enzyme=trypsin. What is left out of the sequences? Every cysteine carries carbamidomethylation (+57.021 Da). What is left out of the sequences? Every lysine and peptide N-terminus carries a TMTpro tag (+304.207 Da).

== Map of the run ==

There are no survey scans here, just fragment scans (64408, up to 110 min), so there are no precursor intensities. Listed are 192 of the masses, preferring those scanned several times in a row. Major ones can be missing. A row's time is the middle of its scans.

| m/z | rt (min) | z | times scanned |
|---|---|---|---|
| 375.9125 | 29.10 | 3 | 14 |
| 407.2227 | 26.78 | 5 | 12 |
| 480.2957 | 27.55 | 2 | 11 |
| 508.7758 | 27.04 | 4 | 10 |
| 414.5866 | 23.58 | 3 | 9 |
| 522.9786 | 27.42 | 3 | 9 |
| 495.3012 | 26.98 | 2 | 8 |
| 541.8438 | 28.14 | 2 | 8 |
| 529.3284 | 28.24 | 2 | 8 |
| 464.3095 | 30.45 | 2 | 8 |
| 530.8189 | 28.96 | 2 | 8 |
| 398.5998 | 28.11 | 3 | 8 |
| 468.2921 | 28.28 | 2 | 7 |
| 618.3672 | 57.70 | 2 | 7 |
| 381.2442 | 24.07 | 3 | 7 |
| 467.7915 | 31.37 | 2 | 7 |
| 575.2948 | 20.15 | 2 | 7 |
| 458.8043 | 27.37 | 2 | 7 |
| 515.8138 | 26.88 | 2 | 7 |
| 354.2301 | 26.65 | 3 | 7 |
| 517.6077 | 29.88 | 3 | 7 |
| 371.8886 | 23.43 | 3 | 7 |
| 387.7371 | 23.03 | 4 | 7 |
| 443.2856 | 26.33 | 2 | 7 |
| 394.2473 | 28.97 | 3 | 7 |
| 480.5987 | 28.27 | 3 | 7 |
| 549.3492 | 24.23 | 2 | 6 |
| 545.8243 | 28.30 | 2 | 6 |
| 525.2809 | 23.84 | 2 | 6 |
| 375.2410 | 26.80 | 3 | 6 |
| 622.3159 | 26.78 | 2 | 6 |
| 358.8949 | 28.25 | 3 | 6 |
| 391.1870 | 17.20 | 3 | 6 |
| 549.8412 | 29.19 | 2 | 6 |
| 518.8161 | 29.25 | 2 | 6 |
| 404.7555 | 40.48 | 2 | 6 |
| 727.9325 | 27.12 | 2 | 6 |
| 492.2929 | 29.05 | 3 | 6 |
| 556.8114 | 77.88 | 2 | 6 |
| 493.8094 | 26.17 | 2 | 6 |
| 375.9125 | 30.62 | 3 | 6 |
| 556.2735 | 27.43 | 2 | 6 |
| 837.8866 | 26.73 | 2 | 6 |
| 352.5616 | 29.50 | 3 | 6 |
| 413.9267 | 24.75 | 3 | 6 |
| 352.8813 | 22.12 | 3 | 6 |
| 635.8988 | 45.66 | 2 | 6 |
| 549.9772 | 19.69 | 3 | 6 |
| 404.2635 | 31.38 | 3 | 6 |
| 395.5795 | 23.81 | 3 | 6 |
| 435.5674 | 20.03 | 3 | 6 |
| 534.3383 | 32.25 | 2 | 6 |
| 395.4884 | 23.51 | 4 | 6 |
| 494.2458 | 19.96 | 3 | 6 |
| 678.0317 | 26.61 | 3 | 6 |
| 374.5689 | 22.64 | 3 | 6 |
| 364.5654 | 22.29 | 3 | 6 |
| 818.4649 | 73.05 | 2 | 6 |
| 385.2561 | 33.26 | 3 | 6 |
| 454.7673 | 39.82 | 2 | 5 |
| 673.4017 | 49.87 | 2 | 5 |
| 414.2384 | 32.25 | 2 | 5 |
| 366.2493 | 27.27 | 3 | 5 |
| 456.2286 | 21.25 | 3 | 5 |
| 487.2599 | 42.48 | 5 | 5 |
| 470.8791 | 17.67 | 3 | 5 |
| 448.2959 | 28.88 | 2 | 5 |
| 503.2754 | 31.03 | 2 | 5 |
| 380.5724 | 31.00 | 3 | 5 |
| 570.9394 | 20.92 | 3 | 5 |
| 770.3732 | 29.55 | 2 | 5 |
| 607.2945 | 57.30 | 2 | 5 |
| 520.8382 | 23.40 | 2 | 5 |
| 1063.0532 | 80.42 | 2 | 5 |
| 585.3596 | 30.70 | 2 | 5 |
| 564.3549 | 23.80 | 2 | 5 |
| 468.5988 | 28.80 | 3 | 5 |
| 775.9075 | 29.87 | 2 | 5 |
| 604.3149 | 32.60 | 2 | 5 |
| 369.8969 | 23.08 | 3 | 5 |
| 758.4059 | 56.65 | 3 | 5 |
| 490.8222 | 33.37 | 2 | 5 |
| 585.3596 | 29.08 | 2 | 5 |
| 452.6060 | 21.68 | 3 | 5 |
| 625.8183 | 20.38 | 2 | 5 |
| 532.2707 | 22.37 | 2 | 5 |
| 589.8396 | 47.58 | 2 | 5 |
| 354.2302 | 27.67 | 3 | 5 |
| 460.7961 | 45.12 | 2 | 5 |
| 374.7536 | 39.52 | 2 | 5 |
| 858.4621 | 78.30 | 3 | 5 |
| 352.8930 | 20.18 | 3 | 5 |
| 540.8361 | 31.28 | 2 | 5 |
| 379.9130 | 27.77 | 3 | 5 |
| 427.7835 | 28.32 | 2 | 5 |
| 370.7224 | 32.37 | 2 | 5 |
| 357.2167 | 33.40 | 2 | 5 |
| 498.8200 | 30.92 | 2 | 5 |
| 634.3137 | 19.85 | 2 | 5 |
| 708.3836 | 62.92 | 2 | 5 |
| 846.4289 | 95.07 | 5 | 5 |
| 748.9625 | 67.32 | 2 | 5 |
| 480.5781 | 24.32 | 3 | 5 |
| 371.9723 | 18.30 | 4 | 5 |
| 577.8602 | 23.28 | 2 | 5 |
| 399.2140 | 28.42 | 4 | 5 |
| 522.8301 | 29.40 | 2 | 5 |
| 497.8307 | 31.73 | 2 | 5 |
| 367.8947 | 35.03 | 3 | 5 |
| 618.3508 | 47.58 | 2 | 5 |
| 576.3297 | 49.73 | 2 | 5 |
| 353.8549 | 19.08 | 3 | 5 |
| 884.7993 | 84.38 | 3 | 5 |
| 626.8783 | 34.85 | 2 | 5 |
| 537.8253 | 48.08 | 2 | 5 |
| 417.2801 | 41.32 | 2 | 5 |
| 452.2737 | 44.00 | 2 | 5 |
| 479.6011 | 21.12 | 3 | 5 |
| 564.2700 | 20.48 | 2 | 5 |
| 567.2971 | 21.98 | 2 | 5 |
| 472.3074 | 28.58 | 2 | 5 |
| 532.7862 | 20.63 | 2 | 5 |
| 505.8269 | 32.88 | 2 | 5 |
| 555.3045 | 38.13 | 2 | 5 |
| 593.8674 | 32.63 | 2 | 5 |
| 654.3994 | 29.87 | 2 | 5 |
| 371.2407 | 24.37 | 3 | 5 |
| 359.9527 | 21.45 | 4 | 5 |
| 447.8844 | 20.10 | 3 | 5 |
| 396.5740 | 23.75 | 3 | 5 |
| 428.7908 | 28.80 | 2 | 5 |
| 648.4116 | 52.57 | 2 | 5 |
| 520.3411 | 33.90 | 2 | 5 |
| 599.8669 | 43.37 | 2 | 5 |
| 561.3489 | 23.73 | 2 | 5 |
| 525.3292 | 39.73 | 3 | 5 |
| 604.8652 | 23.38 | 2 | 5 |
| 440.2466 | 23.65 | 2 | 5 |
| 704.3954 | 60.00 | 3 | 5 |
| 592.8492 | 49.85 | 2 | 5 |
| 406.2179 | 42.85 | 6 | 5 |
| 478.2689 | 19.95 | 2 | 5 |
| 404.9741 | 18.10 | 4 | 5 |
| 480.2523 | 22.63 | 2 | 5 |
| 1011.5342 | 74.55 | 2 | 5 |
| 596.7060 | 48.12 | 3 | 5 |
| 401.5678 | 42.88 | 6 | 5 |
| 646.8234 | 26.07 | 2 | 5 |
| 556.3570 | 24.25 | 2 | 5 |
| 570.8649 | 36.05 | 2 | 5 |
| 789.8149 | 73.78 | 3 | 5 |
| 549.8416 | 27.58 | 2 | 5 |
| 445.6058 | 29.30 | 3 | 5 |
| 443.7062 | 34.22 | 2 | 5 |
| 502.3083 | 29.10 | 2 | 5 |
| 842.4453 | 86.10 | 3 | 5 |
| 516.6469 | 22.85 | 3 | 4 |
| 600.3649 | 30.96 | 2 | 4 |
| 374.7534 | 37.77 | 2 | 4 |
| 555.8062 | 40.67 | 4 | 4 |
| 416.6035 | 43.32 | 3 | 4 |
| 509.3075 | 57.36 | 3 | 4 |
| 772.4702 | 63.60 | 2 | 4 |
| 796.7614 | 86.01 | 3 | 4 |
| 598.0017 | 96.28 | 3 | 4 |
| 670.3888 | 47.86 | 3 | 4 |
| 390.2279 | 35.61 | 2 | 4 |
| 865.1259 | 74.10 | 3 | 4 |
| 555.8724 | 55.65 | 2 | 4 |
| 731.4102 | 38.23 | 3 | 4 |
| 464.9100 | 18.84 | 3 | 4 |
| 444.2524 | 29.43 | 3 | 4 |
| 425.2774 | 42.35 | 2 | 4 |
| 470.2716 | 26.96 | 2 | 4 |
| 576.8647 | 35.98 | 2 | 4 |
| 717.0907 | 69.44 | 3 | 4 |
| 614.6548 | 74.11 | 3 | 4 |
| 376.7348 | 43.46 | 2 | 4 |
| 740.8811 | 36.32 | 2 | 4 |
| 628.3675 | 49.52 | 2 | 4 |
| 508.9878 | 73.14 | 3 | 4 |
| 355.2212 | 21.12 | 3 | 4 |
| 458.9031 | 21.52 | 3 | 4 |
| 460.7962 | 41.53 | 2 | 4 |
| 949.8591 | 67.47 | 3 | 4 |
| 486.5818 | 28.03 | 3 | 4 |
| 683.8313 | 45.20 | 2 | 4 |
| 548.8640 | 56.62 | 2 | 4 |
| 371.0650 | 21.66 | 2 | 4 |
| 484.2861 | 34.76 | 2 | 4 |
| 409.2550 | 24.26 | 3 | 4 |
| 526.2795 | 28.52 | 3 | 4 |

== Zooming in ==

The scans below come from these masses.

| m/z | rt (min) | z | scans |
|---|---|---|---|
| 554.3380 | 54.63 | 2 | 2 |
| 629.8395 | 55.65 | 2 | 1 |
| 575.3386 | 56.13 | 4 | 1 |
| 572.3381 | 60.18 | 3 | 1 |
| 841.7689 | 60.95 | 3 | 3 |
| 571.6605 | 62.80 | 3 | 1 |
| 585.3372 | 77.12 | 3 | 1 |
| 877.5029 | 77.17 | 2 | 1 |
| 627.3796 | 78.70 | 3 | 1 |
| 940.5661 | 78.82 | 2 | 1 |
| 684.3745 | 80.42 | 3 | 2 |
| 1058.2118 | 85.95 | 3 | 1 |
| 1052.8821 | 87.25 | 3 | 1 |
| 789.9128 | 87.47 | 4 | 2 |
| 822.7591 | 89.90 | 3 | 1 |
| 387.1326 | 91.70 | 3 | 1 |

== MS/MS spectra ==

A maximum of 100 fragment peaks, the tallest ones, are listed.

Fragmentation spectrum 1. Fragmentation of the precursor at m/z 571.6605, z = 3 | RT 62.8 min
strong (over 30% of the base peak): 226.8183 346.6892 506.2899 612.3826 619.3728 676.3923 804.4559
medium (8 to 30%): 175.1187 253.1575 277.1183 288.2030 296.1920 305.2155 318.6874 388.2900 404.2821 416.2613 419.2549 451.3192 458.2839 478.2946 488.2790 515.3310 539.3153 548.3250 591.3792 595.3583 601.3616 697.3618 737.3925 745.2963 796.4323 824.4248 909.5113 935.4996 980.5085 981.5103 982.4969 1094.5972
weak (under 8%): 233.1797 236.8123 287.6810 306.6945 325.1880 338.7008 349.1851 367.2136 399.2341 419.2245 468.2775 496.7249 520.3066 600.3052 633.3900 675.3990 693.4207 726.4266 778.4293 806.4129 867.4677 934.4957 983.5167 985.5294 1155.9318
Ions assigned: 175.1187 (y1), 600.3052 (y5), 697.3618 (y6), 349.1851 (y6²⁺), 796.4323 (y7), 867.4677 (y8), 468.2775 (b1), 539.3153 (b2), 305.2155 (intact tag)
Candidate: YAPPIAVPPEQAR
Confidence in the match: fairly confident, 90%
Could also be: nothing close

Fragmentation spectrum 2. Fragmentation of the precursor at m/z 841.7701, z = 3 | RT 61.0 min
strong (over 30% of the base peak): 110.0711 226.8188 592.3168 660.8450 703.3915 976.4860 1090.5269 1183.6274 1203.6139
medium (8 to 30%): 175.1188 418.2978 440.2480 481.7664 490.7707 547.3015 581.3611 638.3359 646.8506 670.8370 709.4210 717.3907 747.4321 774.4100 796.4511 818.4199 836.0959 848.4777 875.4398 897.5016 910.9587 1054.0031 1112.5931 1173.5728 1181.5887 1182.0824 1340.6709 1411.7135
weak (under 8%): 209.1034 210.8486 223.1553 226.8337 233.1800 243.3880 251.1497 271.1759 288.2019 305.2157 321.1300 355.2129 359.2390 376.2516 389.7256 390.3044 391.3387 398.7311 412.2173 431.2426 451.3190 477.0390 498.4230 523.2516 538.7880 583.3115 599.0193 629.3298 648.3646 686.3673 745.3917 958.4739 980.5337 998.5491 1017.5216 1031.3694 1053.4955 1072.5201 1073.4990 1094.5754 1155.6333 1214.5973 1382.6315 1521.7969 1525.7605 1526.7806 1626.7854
Ions assigned: 175.1188 (y1), 288.2019 (y2), 359.2390 (y3), 547.3015 (y5), 703.3915 (y7), 818.4199 (y8), 875.4398 (y9), 976.4860 (y10), 1090.5269 (y11), 1203.6139 (y12), 1340.6709 (y13), 670.8370 (y13²⁺), 1411.7135 (y14), 1525.7605 (y15), 1626.7854 (y16), 1053.4955 (y20²⁺), 418.2978 (b1), 581.3611 (b2), 709.4210 (b3), 796.4511 (b4), 897.5016 (b5), 998.5491 (b6), 1112.5931 (b7), 1183.6274 (b8), 660.8450 (b9²⁺), 717.3907 (b10²⁺), 774.4100 (b11²⁺), 910.9587 (b14²⁺), 1017.5216 (b17²⁺), 271.1759 (y2-NH3), 686.3673 (y7-NH3), 958.4739 (y10-H2O), 1072.5201 (y11-H2O), 1073.4990 (y11-NH3), 980.5337 (b6-H2O), 1094.5754 (b7-H2O), 390.3044 (a1), 1155.6333 (a8), 836.0959 (parent-NH3³⁺), 209.1034 (int. AH), 223.1553 (int. HI-CO), 251.1497 (int. HI), 110.0711 (imm H), 305.2157 (intact tag), 1054.0031 (y20²⁺ isotope)
Candidate: IYQSTTNAHINTGDGVGMAIR
Confidence in the match: tentative, 50%
Could also be: IYQSTTNAHINTGDGVGMALR - tentative, 50%

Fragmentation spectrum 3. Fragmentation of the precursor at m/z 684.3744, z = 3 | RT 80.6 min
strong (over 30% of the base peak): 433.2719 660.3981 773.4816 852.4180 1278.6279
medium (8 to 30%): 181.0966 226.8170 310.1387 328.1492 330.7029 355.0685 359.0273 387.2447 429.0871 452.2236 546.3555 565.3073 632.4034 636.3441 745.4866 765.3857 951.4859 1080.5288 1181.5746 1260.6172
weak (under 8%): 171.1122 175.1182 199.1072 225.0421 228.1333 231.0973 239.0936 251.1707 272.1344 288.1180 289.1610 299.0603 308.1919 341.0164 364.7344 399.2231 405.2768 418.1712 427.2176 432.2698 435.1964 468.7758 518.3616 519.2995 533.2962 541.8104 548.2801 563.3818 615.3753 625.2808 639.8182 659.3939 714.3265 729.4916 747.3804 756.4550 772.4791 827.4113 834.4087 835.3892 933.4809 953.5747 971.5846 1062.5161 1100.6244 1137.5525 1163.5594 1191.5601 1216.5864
Ions assigned: 175.1182 (y1), 289.1610 (y2), 452.2236 (y3), 565.3073 (y4), 636.3441 (y5), 765.3857 (y6), 852.4180 (y7), 951.4859 (y8), 1080.5288 (y9), 1181.5746 (y10), 1278.6279 (y11), 639.8182 (y11²⁺), 433.2719 (b1), 546.3555 (b2), 660.3981 (b3), 773.4816 (b4), 971.5846 (b6), 1100.6244 (b7), 272.1344 (y2-NH3), 435.1964 (y3-NH3), 548.2801 (y4-NH3), 747.3804 (y6-H2O), 834.4087 (y7-H2O), 835.3892 (y7-NH3), 933.4809 (y8-H2O), 1062.5161 (y9-H2O), 1163.5594 (y10-H2O), 1260.6172 (y11-H2O), 756.4550 (b4-NH3), 953.5747 (b6-H2O), 405.2768 (a1), 518.3616 (a2), 632.4034 (a3), 745.4866 (a4), 171.1122 (int. PT-CO), 181.0966 (int. PT-H2O), 199.1072 (int. PT), 228.1333 (int. IN), 231.0973 (int. TE), 288.1180 (int. SEA), 310.1387 (int. PTE-H2O), 328.1492 (int. PTE), 427.2176 (int. PTEV)
Candidate: QINLPTEVSEAIYNR
Confidence in the match: confident, 99%
Could also be: nothing close

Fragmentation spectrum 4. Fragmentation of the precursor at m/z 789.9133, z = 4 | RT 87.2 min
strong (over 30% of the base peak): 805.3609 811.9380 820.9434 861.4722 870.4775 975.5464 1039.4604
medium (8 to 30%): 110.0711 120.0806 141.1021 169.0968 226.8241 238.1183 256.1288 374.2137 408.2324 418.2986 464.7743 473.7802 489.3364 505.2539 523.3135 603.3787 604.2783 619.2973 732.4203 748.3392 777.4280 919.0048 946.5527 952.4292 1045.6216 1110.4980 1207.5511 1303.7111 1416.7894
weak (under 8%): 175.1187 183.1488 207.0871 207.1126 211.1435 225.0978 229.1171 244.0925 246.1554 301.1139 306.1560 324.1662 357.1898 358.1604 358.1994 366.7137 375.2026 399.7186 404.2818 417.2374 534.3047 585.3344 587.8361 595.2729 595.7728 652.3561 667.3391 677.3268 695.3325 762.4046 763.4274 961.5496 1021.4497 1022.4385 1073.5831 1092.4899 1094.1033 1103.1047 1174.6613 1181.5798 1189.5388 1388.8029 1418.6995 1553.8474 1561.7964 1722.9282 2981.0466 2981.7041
Ions assigned: 175.1187 (y1), 246.1554 (y2), 374.2137 (y3), 505.2539 (y4), 619.2973 (y5), 748.3392 (y6), 805.3609 (y7), 952.4292 (y8), 1039.4604 (y9), 1110.4980 (y10), 1207.5511 (y11), 604.2783 (y11²⁺), 418.2986 (b1), 489.3364 (b2), 603.3787 (b3), 732.4203 (b4), 946.5527 (b6), 1045.6216 (b7), 1174.6613 (b8), 1303.7111 (b9), 1416.7894 (b10), 1553.8474 (b11), 777.4280 (b11²⁺), 820.9434 (b12²⁺), 870.4775 (b13²⁺), 919.0048 (b14²⁺), 975.5464 (b15²⁺), 1103.1047 (b18²⁺), 357.1898 (y3-NH3), 1021.4497 (y9-H2O), 1022.4385 (y9-NH3), 1092.4899 (y10-H2O), 1189.5388 (y11-H2O), 595.2729 (y11-H2O²⁺), 811.9380 (b12-H2O²⁺), 1722.9282 (b13-NH3), 861.4722 (b13-H2O²⁺), 1094.1033 (b18-H2O²⁺), 1388.8029 (a10), 141.1021 (int. PA-CO), 169.0968 (int. PA), 183.1488 (int. PL-CO), 207.0871 (int. HS-H2O), 211.1435 (int. PL), 225.0978 (int. HS), 229.1171 (int. VE), 238.1183 (int. PAS-H2O), 244.0925 (int. NE), 256.1288 (int. PAS), 301.1139 (int. GEN), 306.1560 (int. HSV-H2O), 324.1662 (int. HSV), 358.1604 (int. VEE), 110.0711 (imm H), 120.0806 (imm F), 595.7728 (y11-H2O²⁺ isotope)
Candidate: LANETLVEELHSVPLPASFGENMQAR
Confidence in the match: confident, 99%
Could also be: nothing close

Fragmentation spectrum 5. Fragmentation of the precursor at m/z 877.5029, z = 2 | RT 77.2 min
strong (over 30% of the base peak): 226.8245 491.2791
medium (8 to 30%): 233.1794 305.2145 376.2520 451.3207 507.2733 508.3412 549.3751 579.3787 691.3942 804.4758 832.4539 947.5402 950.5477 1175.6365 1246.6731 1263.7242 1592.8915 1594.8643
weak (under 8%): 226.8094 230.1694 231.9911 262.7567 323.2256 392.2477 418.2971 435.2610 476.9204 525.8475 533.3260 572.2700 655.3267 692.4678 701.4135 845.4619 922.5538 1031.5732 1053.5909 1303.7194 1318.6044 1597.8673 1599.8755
Ions assigned: 451.3207 (y1), 508.3412 (y2), 579.3787 (y3), 692.4678 (y4), 922.5538 (y6), 1053.5909 (y7), 1263.7242 (y9), 376.2520 (b1), 491.2791 (b2), 701.4135 (b4), 832.4539 (b5), 1175.6365 (b8), 1246.6731 (b9), 804.4758 (y5-NH3), 305.2145 (intact tag)
Candidate: ADPLMTELAGK
Confidence in the match: confident, 99%
Could also be: nothing close

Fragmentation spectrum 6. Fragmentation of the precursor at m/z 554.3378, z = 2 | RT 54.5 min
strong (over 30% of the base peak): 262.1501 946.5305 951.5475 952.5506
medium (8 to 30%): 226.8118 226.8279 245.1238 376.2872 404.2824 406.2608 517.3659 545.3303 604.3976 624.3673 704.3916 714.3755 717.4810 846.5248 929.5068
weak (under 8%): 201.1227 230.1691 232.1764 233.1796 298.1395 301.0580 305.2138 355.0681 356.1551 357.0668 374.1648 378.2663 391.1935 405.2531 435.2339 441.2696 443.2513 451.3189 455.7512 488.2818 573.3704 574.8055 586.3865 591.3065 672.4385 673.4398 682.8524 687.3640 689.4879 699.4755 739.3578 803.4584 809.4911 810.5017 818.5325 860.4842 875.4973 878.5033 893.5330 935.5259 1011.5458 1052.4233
Ions assigned: 262.1501 (y2), 391.1935 (y3), 591.3065 (y5), 704.3916 (y6), 404.2824 (b1), 517.3659 (b2), 604.3976 (b3), 717.4810 (b4), 846.5248 (b5), 245.1238 (y2-NH3), 374.1648 (y3-NH3), 687.3640 (y6-NH3), 586.3865 (b3-H2O), 699.4755 (b4-H2O), 376.2872 (a1), 689.4879 (a4), 818.5325 (a5), 545.3303 (parent-H2O²⁺), 443.2513 (int. ISIE), 305.2138 (intact tag)
Candidate: VISIESR
Confidence in the match: tentative, 55%
Could also be: nothing close

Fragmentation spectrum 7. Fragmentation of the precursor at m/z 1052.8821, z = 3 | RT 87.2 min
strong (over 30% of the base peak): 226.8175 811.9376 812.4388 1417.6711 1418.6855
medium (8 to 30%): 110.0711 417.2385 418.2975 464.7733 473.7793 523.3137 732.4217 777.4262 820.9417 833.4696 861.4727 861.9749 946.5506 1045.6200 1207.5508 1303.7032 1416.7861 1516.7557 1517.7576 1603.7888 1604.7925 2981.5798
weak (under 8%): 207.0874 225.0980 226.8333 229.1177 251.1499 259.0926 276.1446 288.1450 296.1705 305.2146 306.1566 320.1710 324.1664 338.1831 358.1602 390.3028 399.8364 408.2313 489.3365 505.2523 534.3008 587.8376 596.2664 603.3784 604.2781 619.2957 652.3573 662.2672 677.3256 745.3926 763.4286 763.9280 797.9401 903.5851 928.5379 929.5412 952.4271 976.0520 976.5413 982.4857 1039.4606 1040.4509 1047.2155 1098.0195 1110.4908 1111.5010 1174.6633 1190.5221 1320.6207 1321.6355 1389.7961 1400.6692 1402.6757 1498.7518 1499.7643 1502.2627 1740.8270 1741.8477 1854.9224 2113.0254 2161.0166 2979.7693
The same neutral mass as scan 4, in a different charge state and at about the same time. Recurring here: scan 4's b12²⁺, y4, y5, y8, y9, y10, y11 and y11²⁺.
Ions assigned: 505.2523 (y4), 619.2957 (y5), 952.4271 (y8), 1039.4606 (y9), 1110.4908 (y10), 1207.5508 (y11), 604.2781 (y11²⁺), 1516.7557 (y14), 1603.7888 (y15), 418.2975 (b1), 489.3365 (b2), 603.3784 (b3), 732.4217 (b4), 833.4696 (b5), 946.5506 (b6), 1045.6200 (b7), 1174.6633 (b8), 1303.7032 (b9), 1416.7861 (b10), 777.4262 (b11²⁺), 820.9417 (b12²⁺), 1190.5221 (y11-NH3), 1400.6692 (y13-NH3), 1498.7518 (y14-H2O), 928.5379 (b6-H2O), 811.9376 (b12-H2O²⁺), 861.4727 (b13-H2O²⁺), 390.3028 (a1), 207.0874 (int. HS-H2O), 225.0980 (int. HS), 229.1177 (int. VE), 251.1499 (int. LH), 259.0926 (int. EE), 306.1566 (int. HSV-H2O), 320.1710 (int. LHS-H2O), 324.1664 (int. HSV), 338.1831 (int. LHS), 358.1602 (int. VEE), 110.0711 (imm H), 305.2146 (intact tag), 812.4388 (b12-H2O²⁺ isotope), 861.9749 (b13-H2O²⁺ isotope), 929.5412 (b6-H2O isotope), 1111.5010 (y10 isotope), 1517.7576 (y14 isotope), 1604.7925 (y15 isotope)
Candidate: LANETLVEELHSVPLPASFGENMQAR
Confidence in the match: confident, 99%
Could also be: nothing close

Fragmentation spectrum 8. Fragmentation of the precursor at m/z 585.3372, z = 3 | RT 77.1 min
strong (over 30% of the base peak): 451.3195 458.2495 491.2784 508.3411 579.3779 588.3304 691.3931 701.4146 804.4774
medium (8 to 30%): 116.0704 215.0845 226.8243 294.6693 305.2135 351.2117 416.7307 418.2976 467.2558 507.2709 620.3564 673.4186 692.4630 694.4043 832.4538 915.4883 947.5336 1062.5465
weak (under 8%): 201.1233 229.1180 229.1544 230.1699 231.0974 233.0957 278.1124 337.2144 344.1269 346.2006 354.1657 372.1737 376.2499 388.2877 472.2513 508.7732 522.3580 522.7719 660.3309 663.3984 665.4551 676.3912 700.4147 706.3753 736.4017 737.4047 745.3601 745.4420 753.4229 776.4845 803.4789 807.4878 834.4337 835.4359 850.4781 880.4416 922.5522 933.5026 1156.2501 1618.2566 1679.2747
The same neutral mass as scan 5, at another charge and at about the same time. The peaks in common include scan 5's b2, b4, b5, y1, y2, y3, y4 and y6.
Ions assigned: 451.3195 (y1), 508.3411 (y2), 579.3779 (y3), 692.4630 (y4), 922.5522 (y6), 376.2499 (b1), 491.2784 (b2), 588.3304 (b3), 701.4146 (b4), 832.4538 (b5), 933.5026 (b6), 1062.5465 (b7), 804.4774 (y5-NH3), 915.4883 (b6-H2O), 673.4186 (a4), 215.0845 (int. MT-H2O), 231.0974 (int. TE), 233.0957 (int. MT), 305.2135 (intact tag)
Candidate: ADPLMTELAGK
Confidence in the match: confident, 99%
Could also be: nothing close

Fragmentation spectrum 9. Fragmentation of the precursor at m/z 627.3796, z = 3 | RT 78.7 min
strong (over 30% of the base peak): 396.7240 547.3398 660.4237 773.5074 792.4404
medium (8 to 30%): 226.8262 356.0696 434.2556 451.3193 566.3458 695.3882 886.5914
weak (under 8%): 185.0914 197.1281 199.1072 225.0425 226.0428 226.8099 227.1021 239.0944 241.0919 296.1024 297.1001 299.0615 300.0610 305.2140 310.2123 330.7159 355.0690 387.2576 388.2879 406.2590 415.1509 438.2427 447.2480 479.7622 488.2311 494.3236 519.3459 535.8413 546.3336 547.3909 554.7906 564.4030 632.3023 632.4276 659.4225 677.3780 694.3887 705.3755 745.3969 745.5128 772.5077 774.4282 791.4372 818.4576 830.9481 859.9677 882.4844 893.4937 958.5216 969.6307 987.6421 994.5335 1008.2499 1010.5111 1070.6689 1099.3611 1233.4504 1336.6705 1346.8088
Ions assigned: 451.3193 (y1), 566.3458 (y2), 695.3882 (y3), 792.4404 (y4), 396.7240 (y4²⁺), 893.4937 (y5), 447.2480 (y5²⁺), 994.5335 (y6), 434.2556 (b1), 547.3398 (b2), 660.4237 (b3), 773.5074 (b4), 886.5914 (b5), 987.6421 (b6), 677.3780 (y3-H2O), 774.4282 (y4-H2O), 438.2427 (y5-H2O²⁺), 969.6307 (b6-H2O), 1070.6689 (b7-H2O), 406.2590 (a1), 519.3459 (a2), 632.4276 (a3), 745.5128 (a4), 199.1072 (int. TP), 227.1021 (int. PE), 305.2140 (intact tag)
Candidate: EILIITTPEDK
Confidence in the match: confident, 99%
Could also be: nothing close

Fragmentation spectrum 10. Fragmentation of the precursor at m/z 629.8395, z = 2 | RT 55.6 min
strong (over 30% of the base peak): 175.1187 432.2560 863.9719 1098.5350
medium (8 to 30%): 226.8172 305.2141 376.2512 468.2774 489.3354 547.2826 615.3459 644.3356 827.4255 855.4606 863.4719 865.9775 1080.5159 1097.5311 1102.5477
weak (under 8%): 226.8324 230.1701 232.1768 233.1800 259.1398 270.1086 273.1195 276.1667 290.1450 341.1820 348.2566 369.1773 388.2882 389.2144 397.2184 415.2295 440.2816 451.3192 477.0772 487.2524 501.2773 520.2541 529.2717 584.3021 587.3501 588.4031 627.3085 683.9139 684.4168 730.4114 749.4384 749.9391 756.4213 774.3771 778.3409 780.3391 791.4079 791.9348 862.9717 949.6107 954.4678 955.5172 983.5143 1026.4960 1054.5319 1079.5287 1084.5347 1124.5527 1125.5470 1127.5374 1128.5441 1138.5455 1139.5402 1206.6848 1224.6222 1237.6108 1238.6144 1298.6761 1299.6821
Ions assigned: 175.1187 (y1), 276.1667 (y2), 432.2560 (y4), 547.2826 (y5), 644.3356 (y6), 791.4079 (y7), 468.2774 (b1), 615.3459 (b2), 827.4255 (b4), 983.5143 (b6), 259.1398 (y2-NH3), 415.2295 (y4-NH3), 529.2717 (y5-H2O), 627.3085 (y6-NH3), 774.3771 (y7-NH3), 440.2816 (a1), 587.3501 (a2), 955.5172 (a6), 270.1086 (int. PN(+0.98)G), 369.1773 (int. PN(+0.98)GV), 305.2141 (intact tag)
Candidate: YFPN(+0.98)GVTR
Confidence in the match: confident, 99%
Could also be: nothing close

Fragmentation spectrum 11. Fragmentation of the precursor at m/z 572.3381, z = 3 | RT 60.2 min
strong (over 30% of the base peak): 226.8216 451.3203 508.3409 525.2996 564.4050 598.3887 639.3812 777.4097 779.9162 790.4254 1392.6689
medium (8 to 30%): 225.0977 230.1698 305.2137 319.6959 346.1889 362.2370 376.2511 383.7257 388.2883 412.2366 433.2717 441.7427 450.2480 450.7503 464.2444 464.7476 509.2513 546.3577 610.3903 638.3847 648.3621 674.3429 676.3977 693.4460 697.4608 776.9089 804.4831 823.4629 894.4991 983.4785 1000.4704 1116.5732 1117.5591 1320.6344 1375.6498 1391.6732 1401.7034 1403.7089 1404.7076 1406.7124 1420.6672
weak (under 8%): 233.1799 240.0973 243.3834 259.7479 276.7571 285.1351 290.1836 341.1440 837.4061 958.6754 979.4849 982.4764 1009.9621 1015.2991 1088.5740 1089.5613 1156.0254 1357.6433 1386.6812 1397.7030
Ions assigned: 451.3203 (y1), 564.4050 (y2), 693.4460 (y3), 362.2370 (b1), 525.2996 (b2), 638.3847 (b3), 823.4629 (b5), 894.4991 (b6), 804.4831 (y4-NH3), 610.3903 (a3), 305.2137 (intact tag)
Candidate: GYLQGAQEIK
Confidence in the match: confident, 99%
Could also be: nothing close

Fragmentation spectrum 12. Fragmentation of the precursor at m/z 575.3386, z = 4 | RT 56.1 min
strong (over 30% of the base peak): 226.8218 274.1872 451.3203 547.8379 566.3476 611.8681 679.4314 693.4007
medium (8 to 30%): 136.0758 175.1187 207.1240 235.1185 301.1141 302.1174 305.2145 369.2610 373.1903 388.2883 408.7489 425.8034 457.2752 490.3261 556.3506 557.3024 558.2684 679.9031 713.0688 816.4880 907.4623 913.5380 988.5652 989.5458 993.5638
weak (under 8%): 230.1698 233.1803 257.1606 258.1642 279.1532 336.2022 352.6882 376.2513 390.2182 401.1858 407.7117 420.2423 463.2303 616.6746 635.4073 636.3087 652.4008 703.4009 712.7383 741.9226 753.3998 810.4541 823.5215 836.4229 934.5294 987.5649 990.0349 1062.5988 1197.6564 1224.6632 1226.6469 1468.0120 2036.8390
Ions assigned: 451.3203 (y1), 566.3476 (y2), 679.4314 (y3), 816.4880 (y4), 408.7489 (y4²⁺), 913.5380 (y5), 457.2752 (y5²⁺), 369.2610 (b1²⁺), 425.8034 (b2²⁺), 490.3261 (b3²⁺), 547.8379 (b4²⁺), 611.8681 (b5²⁺), 693.4007 (b6²⁺), 741.9226 (b7²⁺), 810.4541 (b8²⁺), 616.6746 (b10³⁺), 207.1240 (int. PH-CO), 235.1185 (int. PH), 463.2303 (int. PHLD), 136.0758 (imm Y), 305.2145 (intact tag)
Candidate: KLEDQYPHLDK
Confidence in the match: confident, 99%
Could also be: nothing close

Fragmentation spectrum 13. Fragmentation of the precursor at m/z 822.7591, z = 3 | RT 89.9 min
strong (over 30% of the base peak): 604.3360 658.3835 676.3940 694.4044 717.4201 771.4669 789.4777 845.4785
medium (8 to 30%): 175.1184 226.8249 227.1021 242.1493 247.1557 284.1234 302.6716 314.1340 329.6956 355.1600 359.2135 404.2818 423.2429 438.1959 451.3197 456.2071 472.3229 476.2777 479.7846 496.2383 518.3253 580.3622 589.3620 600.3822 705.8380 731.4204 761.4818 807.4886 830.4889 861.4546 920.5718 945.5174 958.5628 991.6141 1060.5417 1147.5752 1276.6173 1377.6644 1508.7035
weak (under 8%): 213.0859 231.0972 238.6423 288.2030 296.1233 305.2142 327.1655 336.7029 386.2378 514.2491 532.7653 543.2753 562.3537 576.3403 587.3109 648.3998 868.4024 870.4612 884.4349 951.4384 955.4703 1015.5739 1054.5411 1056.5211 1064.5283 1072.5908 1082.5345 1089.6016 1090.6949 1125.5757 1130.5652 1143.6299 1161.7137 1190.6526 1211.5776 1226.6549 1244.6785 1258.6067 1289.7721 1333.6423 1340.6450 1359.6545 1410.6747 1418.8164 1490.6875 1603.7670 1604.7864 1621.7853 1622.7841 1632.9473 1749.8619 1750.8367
Ions assigned: 175.1184 (y1), 288.2030 (y2), 472.3229 (y4), 600.3822 (y5), 731.4204 (y6), 830.4889 (y7), 945.5174 (y8), 1060.5417 (y9), 1147.5752 (y10), 1276.6173 (y11), 1377.6644 (y12), 1508.7035 (y13), 1621.7853 (y14), 1749.8619 (y15), 476.2777 (b2), 604.3360 (b3), 717.4201 (b4), 845.4785 (b5), 958.5628 (b6), 1089.6016 (b7), 1190.6526 (b8), 1258.6067 (y11-H2O), 1359.6545 (y12-H2O), 1490.6875 (y13-H2O), 1603.7670 (y14-H2O), 587.3109 (b3-NH3), 576.3403 (a3), 305.2142 (intact tag), 1622.7841 (y14 isotope)
Candidate: GNQLQLMTESDDVMQALIR
Confidence in the match: confident, 99%
Could also be: nothing close
Apparently also in the isolation window: VNASLPEGATPDTVTLEQAVALINEK, 4+, precursor 822.96. Ions: 451.3197 (y1), 518.3253 (b2), 580.3622 (y2), 589.3620 (b3), 676.3940 (b4), 694.4044 (y3), 789.4777 (b5), 807.4886 (y4), 920.5718 (y5), 991.6141 (y6), 1015.5739 (b7), 1072.5908 (b8), 1143.6299 (b9), 1161.7137 (y8), 1244.6785 (b10), 1289.7721 (y9), 1418.8164 (y10), 1632.9473 (y12)

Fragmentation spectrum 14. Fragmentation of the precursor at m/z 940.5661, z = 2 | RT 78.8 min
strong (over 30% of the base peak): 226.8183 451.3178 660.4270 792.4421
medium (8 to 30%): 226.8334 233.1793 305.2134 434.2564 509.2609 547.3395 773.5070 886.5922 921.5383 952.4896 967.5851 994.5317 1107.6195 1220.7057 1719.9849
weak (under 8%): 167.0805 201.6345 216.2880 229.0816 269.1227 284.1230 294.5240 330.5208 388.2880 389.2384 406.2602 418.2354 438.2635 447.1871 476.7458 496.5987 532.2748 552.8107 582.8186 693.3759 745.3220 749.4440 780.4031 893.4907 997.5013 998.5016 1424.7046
The same neutral mass as scan 9, in a different charge state and at about the same time. The peaks in common include that scan's b2, b3, b4, b5, y1, y4, y5 and y6.
Ions assigned: 451.3178 (y1), 792.4421 (y4), 893.4907 (y5), 994.5317 (y6), 1107.6195 (y7), 1220.7057 (y8), 434.2564 (b1), 547.3395 (b2), 660.4270 (b3), 773.5070 (b4), 886.5922 (b5), 406.2602 (a1), 305.2134 (intact tag)
Candidate: EILIITTPEDK
Confidence in the match: confident, 99%
Could also be: nothing close

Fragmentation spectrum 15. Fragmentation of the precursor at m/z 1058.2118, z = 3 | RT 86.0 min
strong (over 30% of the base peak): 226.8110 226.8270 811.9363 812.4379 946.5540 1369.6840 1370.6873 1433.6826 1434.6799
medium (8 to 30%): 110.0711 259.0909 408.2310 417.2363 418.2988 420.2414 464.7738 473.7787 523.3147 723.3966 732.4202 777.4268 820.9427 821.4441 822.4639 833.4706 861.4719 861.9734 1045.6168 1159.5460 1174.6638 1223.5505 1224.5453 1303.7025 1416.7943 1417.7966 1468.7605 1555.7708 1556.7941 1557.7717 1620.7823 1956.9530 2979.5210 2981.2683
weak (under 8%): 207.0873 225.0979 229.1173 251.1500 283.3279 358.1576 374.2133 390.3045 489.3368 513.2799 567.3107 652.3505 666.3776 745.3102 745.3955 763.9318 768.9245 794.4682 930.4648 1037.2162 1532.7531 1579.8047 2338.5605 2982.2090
Against scan 7, the neutral mass is about 15.99 Da heavier. Recurring here: scan 7's b5, b6, b7, b8, b9, b10, b11²⁺ and b12²⁺. Moved by the same mass: scan 7's y11 to 1223.5505, y14 to 1532.7531.
Ions assigned: 374.2133 (y3), 1223.5505 (y11), 1433.6826 (y13), 1532.7531 (y14), 418.2988 (b1), 489.3368 (b2), 732.4202 (b4), 833.4706 (b5), 946.5540 (b6), 1045.6168 (b7), 1174.6638 (b8), 1303.7025 (b9), 1416.7943 (b10), 777.4268 (b11²⁺), 820.9427 (b12²⁺), 1159.5460 (y11-CH4SO), 1369.6840 (y13-CH4SO), 1468.7605 (y14-CH4SO), 768.9245 (b11-NH3²⁺), 811.9363 (b12-H2O²⁺), 812.4379 (b12-NH3²⁺), 861.4719 (b13-H2O²⁺), 861.9734 (b13-NH3²⁺), 390.3045 (a1), 207.0873 (int. HS-H2O), 225.0979 (int. HS), 229.1173 (int. VE), 251.1500 (int. LH), 259.0909 (int. EE), 110.0711 (imm H), 821.4441 (b12²⁺ isotope), 1224.5453 (y11 isotope), 1370.6873 (y13-CH4SO isotope), 1417.7966 (b10 isotope), 1434.6799 (y13 isotope)
Candidate: LANETLVEELHSVPLPASFGENM(+15.99)QAR
Confidence in the match: confident, 99%
Could also be: nothing close

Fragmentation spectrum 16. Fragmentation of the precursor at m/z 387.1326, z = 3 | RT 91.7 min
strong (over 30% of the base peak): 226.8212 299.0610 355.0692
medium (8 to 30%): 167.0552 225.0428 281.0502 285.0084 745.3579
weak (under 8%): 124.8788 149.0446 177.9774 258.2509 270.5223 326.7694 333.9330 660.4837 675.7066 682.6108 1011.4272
Ions assigned: nothing assigned
Candidate: unassigned

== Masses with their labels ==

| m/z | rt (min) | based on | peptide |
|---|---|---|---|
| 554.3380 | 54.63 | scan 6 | VISIESR (uncertain) |
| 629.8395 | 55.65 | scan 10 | YFPN(+0.98)GVTR |
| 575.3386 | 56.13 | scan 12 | KLEDQYPHLDK |
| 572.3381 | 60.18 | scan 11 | GYLQGAQEIK |
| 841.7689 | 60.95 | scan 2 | IYQSTTNAHINTGDGVGMAIR (I or L uncertain) |
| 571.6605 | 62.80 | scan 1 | YAPPIAVPPEQAR |
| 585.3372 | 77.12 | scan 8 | ADPLMTELAGK |
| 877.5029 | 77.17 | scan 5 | ADPLMTELAGK |
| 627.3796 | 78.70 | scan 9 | EILIITTPEDK |
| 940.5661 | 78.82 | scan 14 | EILIITTPEDK |
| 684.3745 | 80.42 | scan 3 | QINLPTEVSEAIYNR |
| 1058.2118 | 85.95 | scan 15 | LANETLVEELHSVPLPASFGENM(+15.99)QAR |
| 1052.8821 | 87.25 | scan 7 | LANETLVEELHSVPLPASFGENMQAR |
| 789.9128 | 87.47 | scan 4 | LANETLVEELHSVPLPASFGENMQAR |
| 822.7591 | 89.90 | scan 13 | GNQLQLMTESDDVMQALIR |
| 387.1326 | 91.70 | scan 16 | unknown |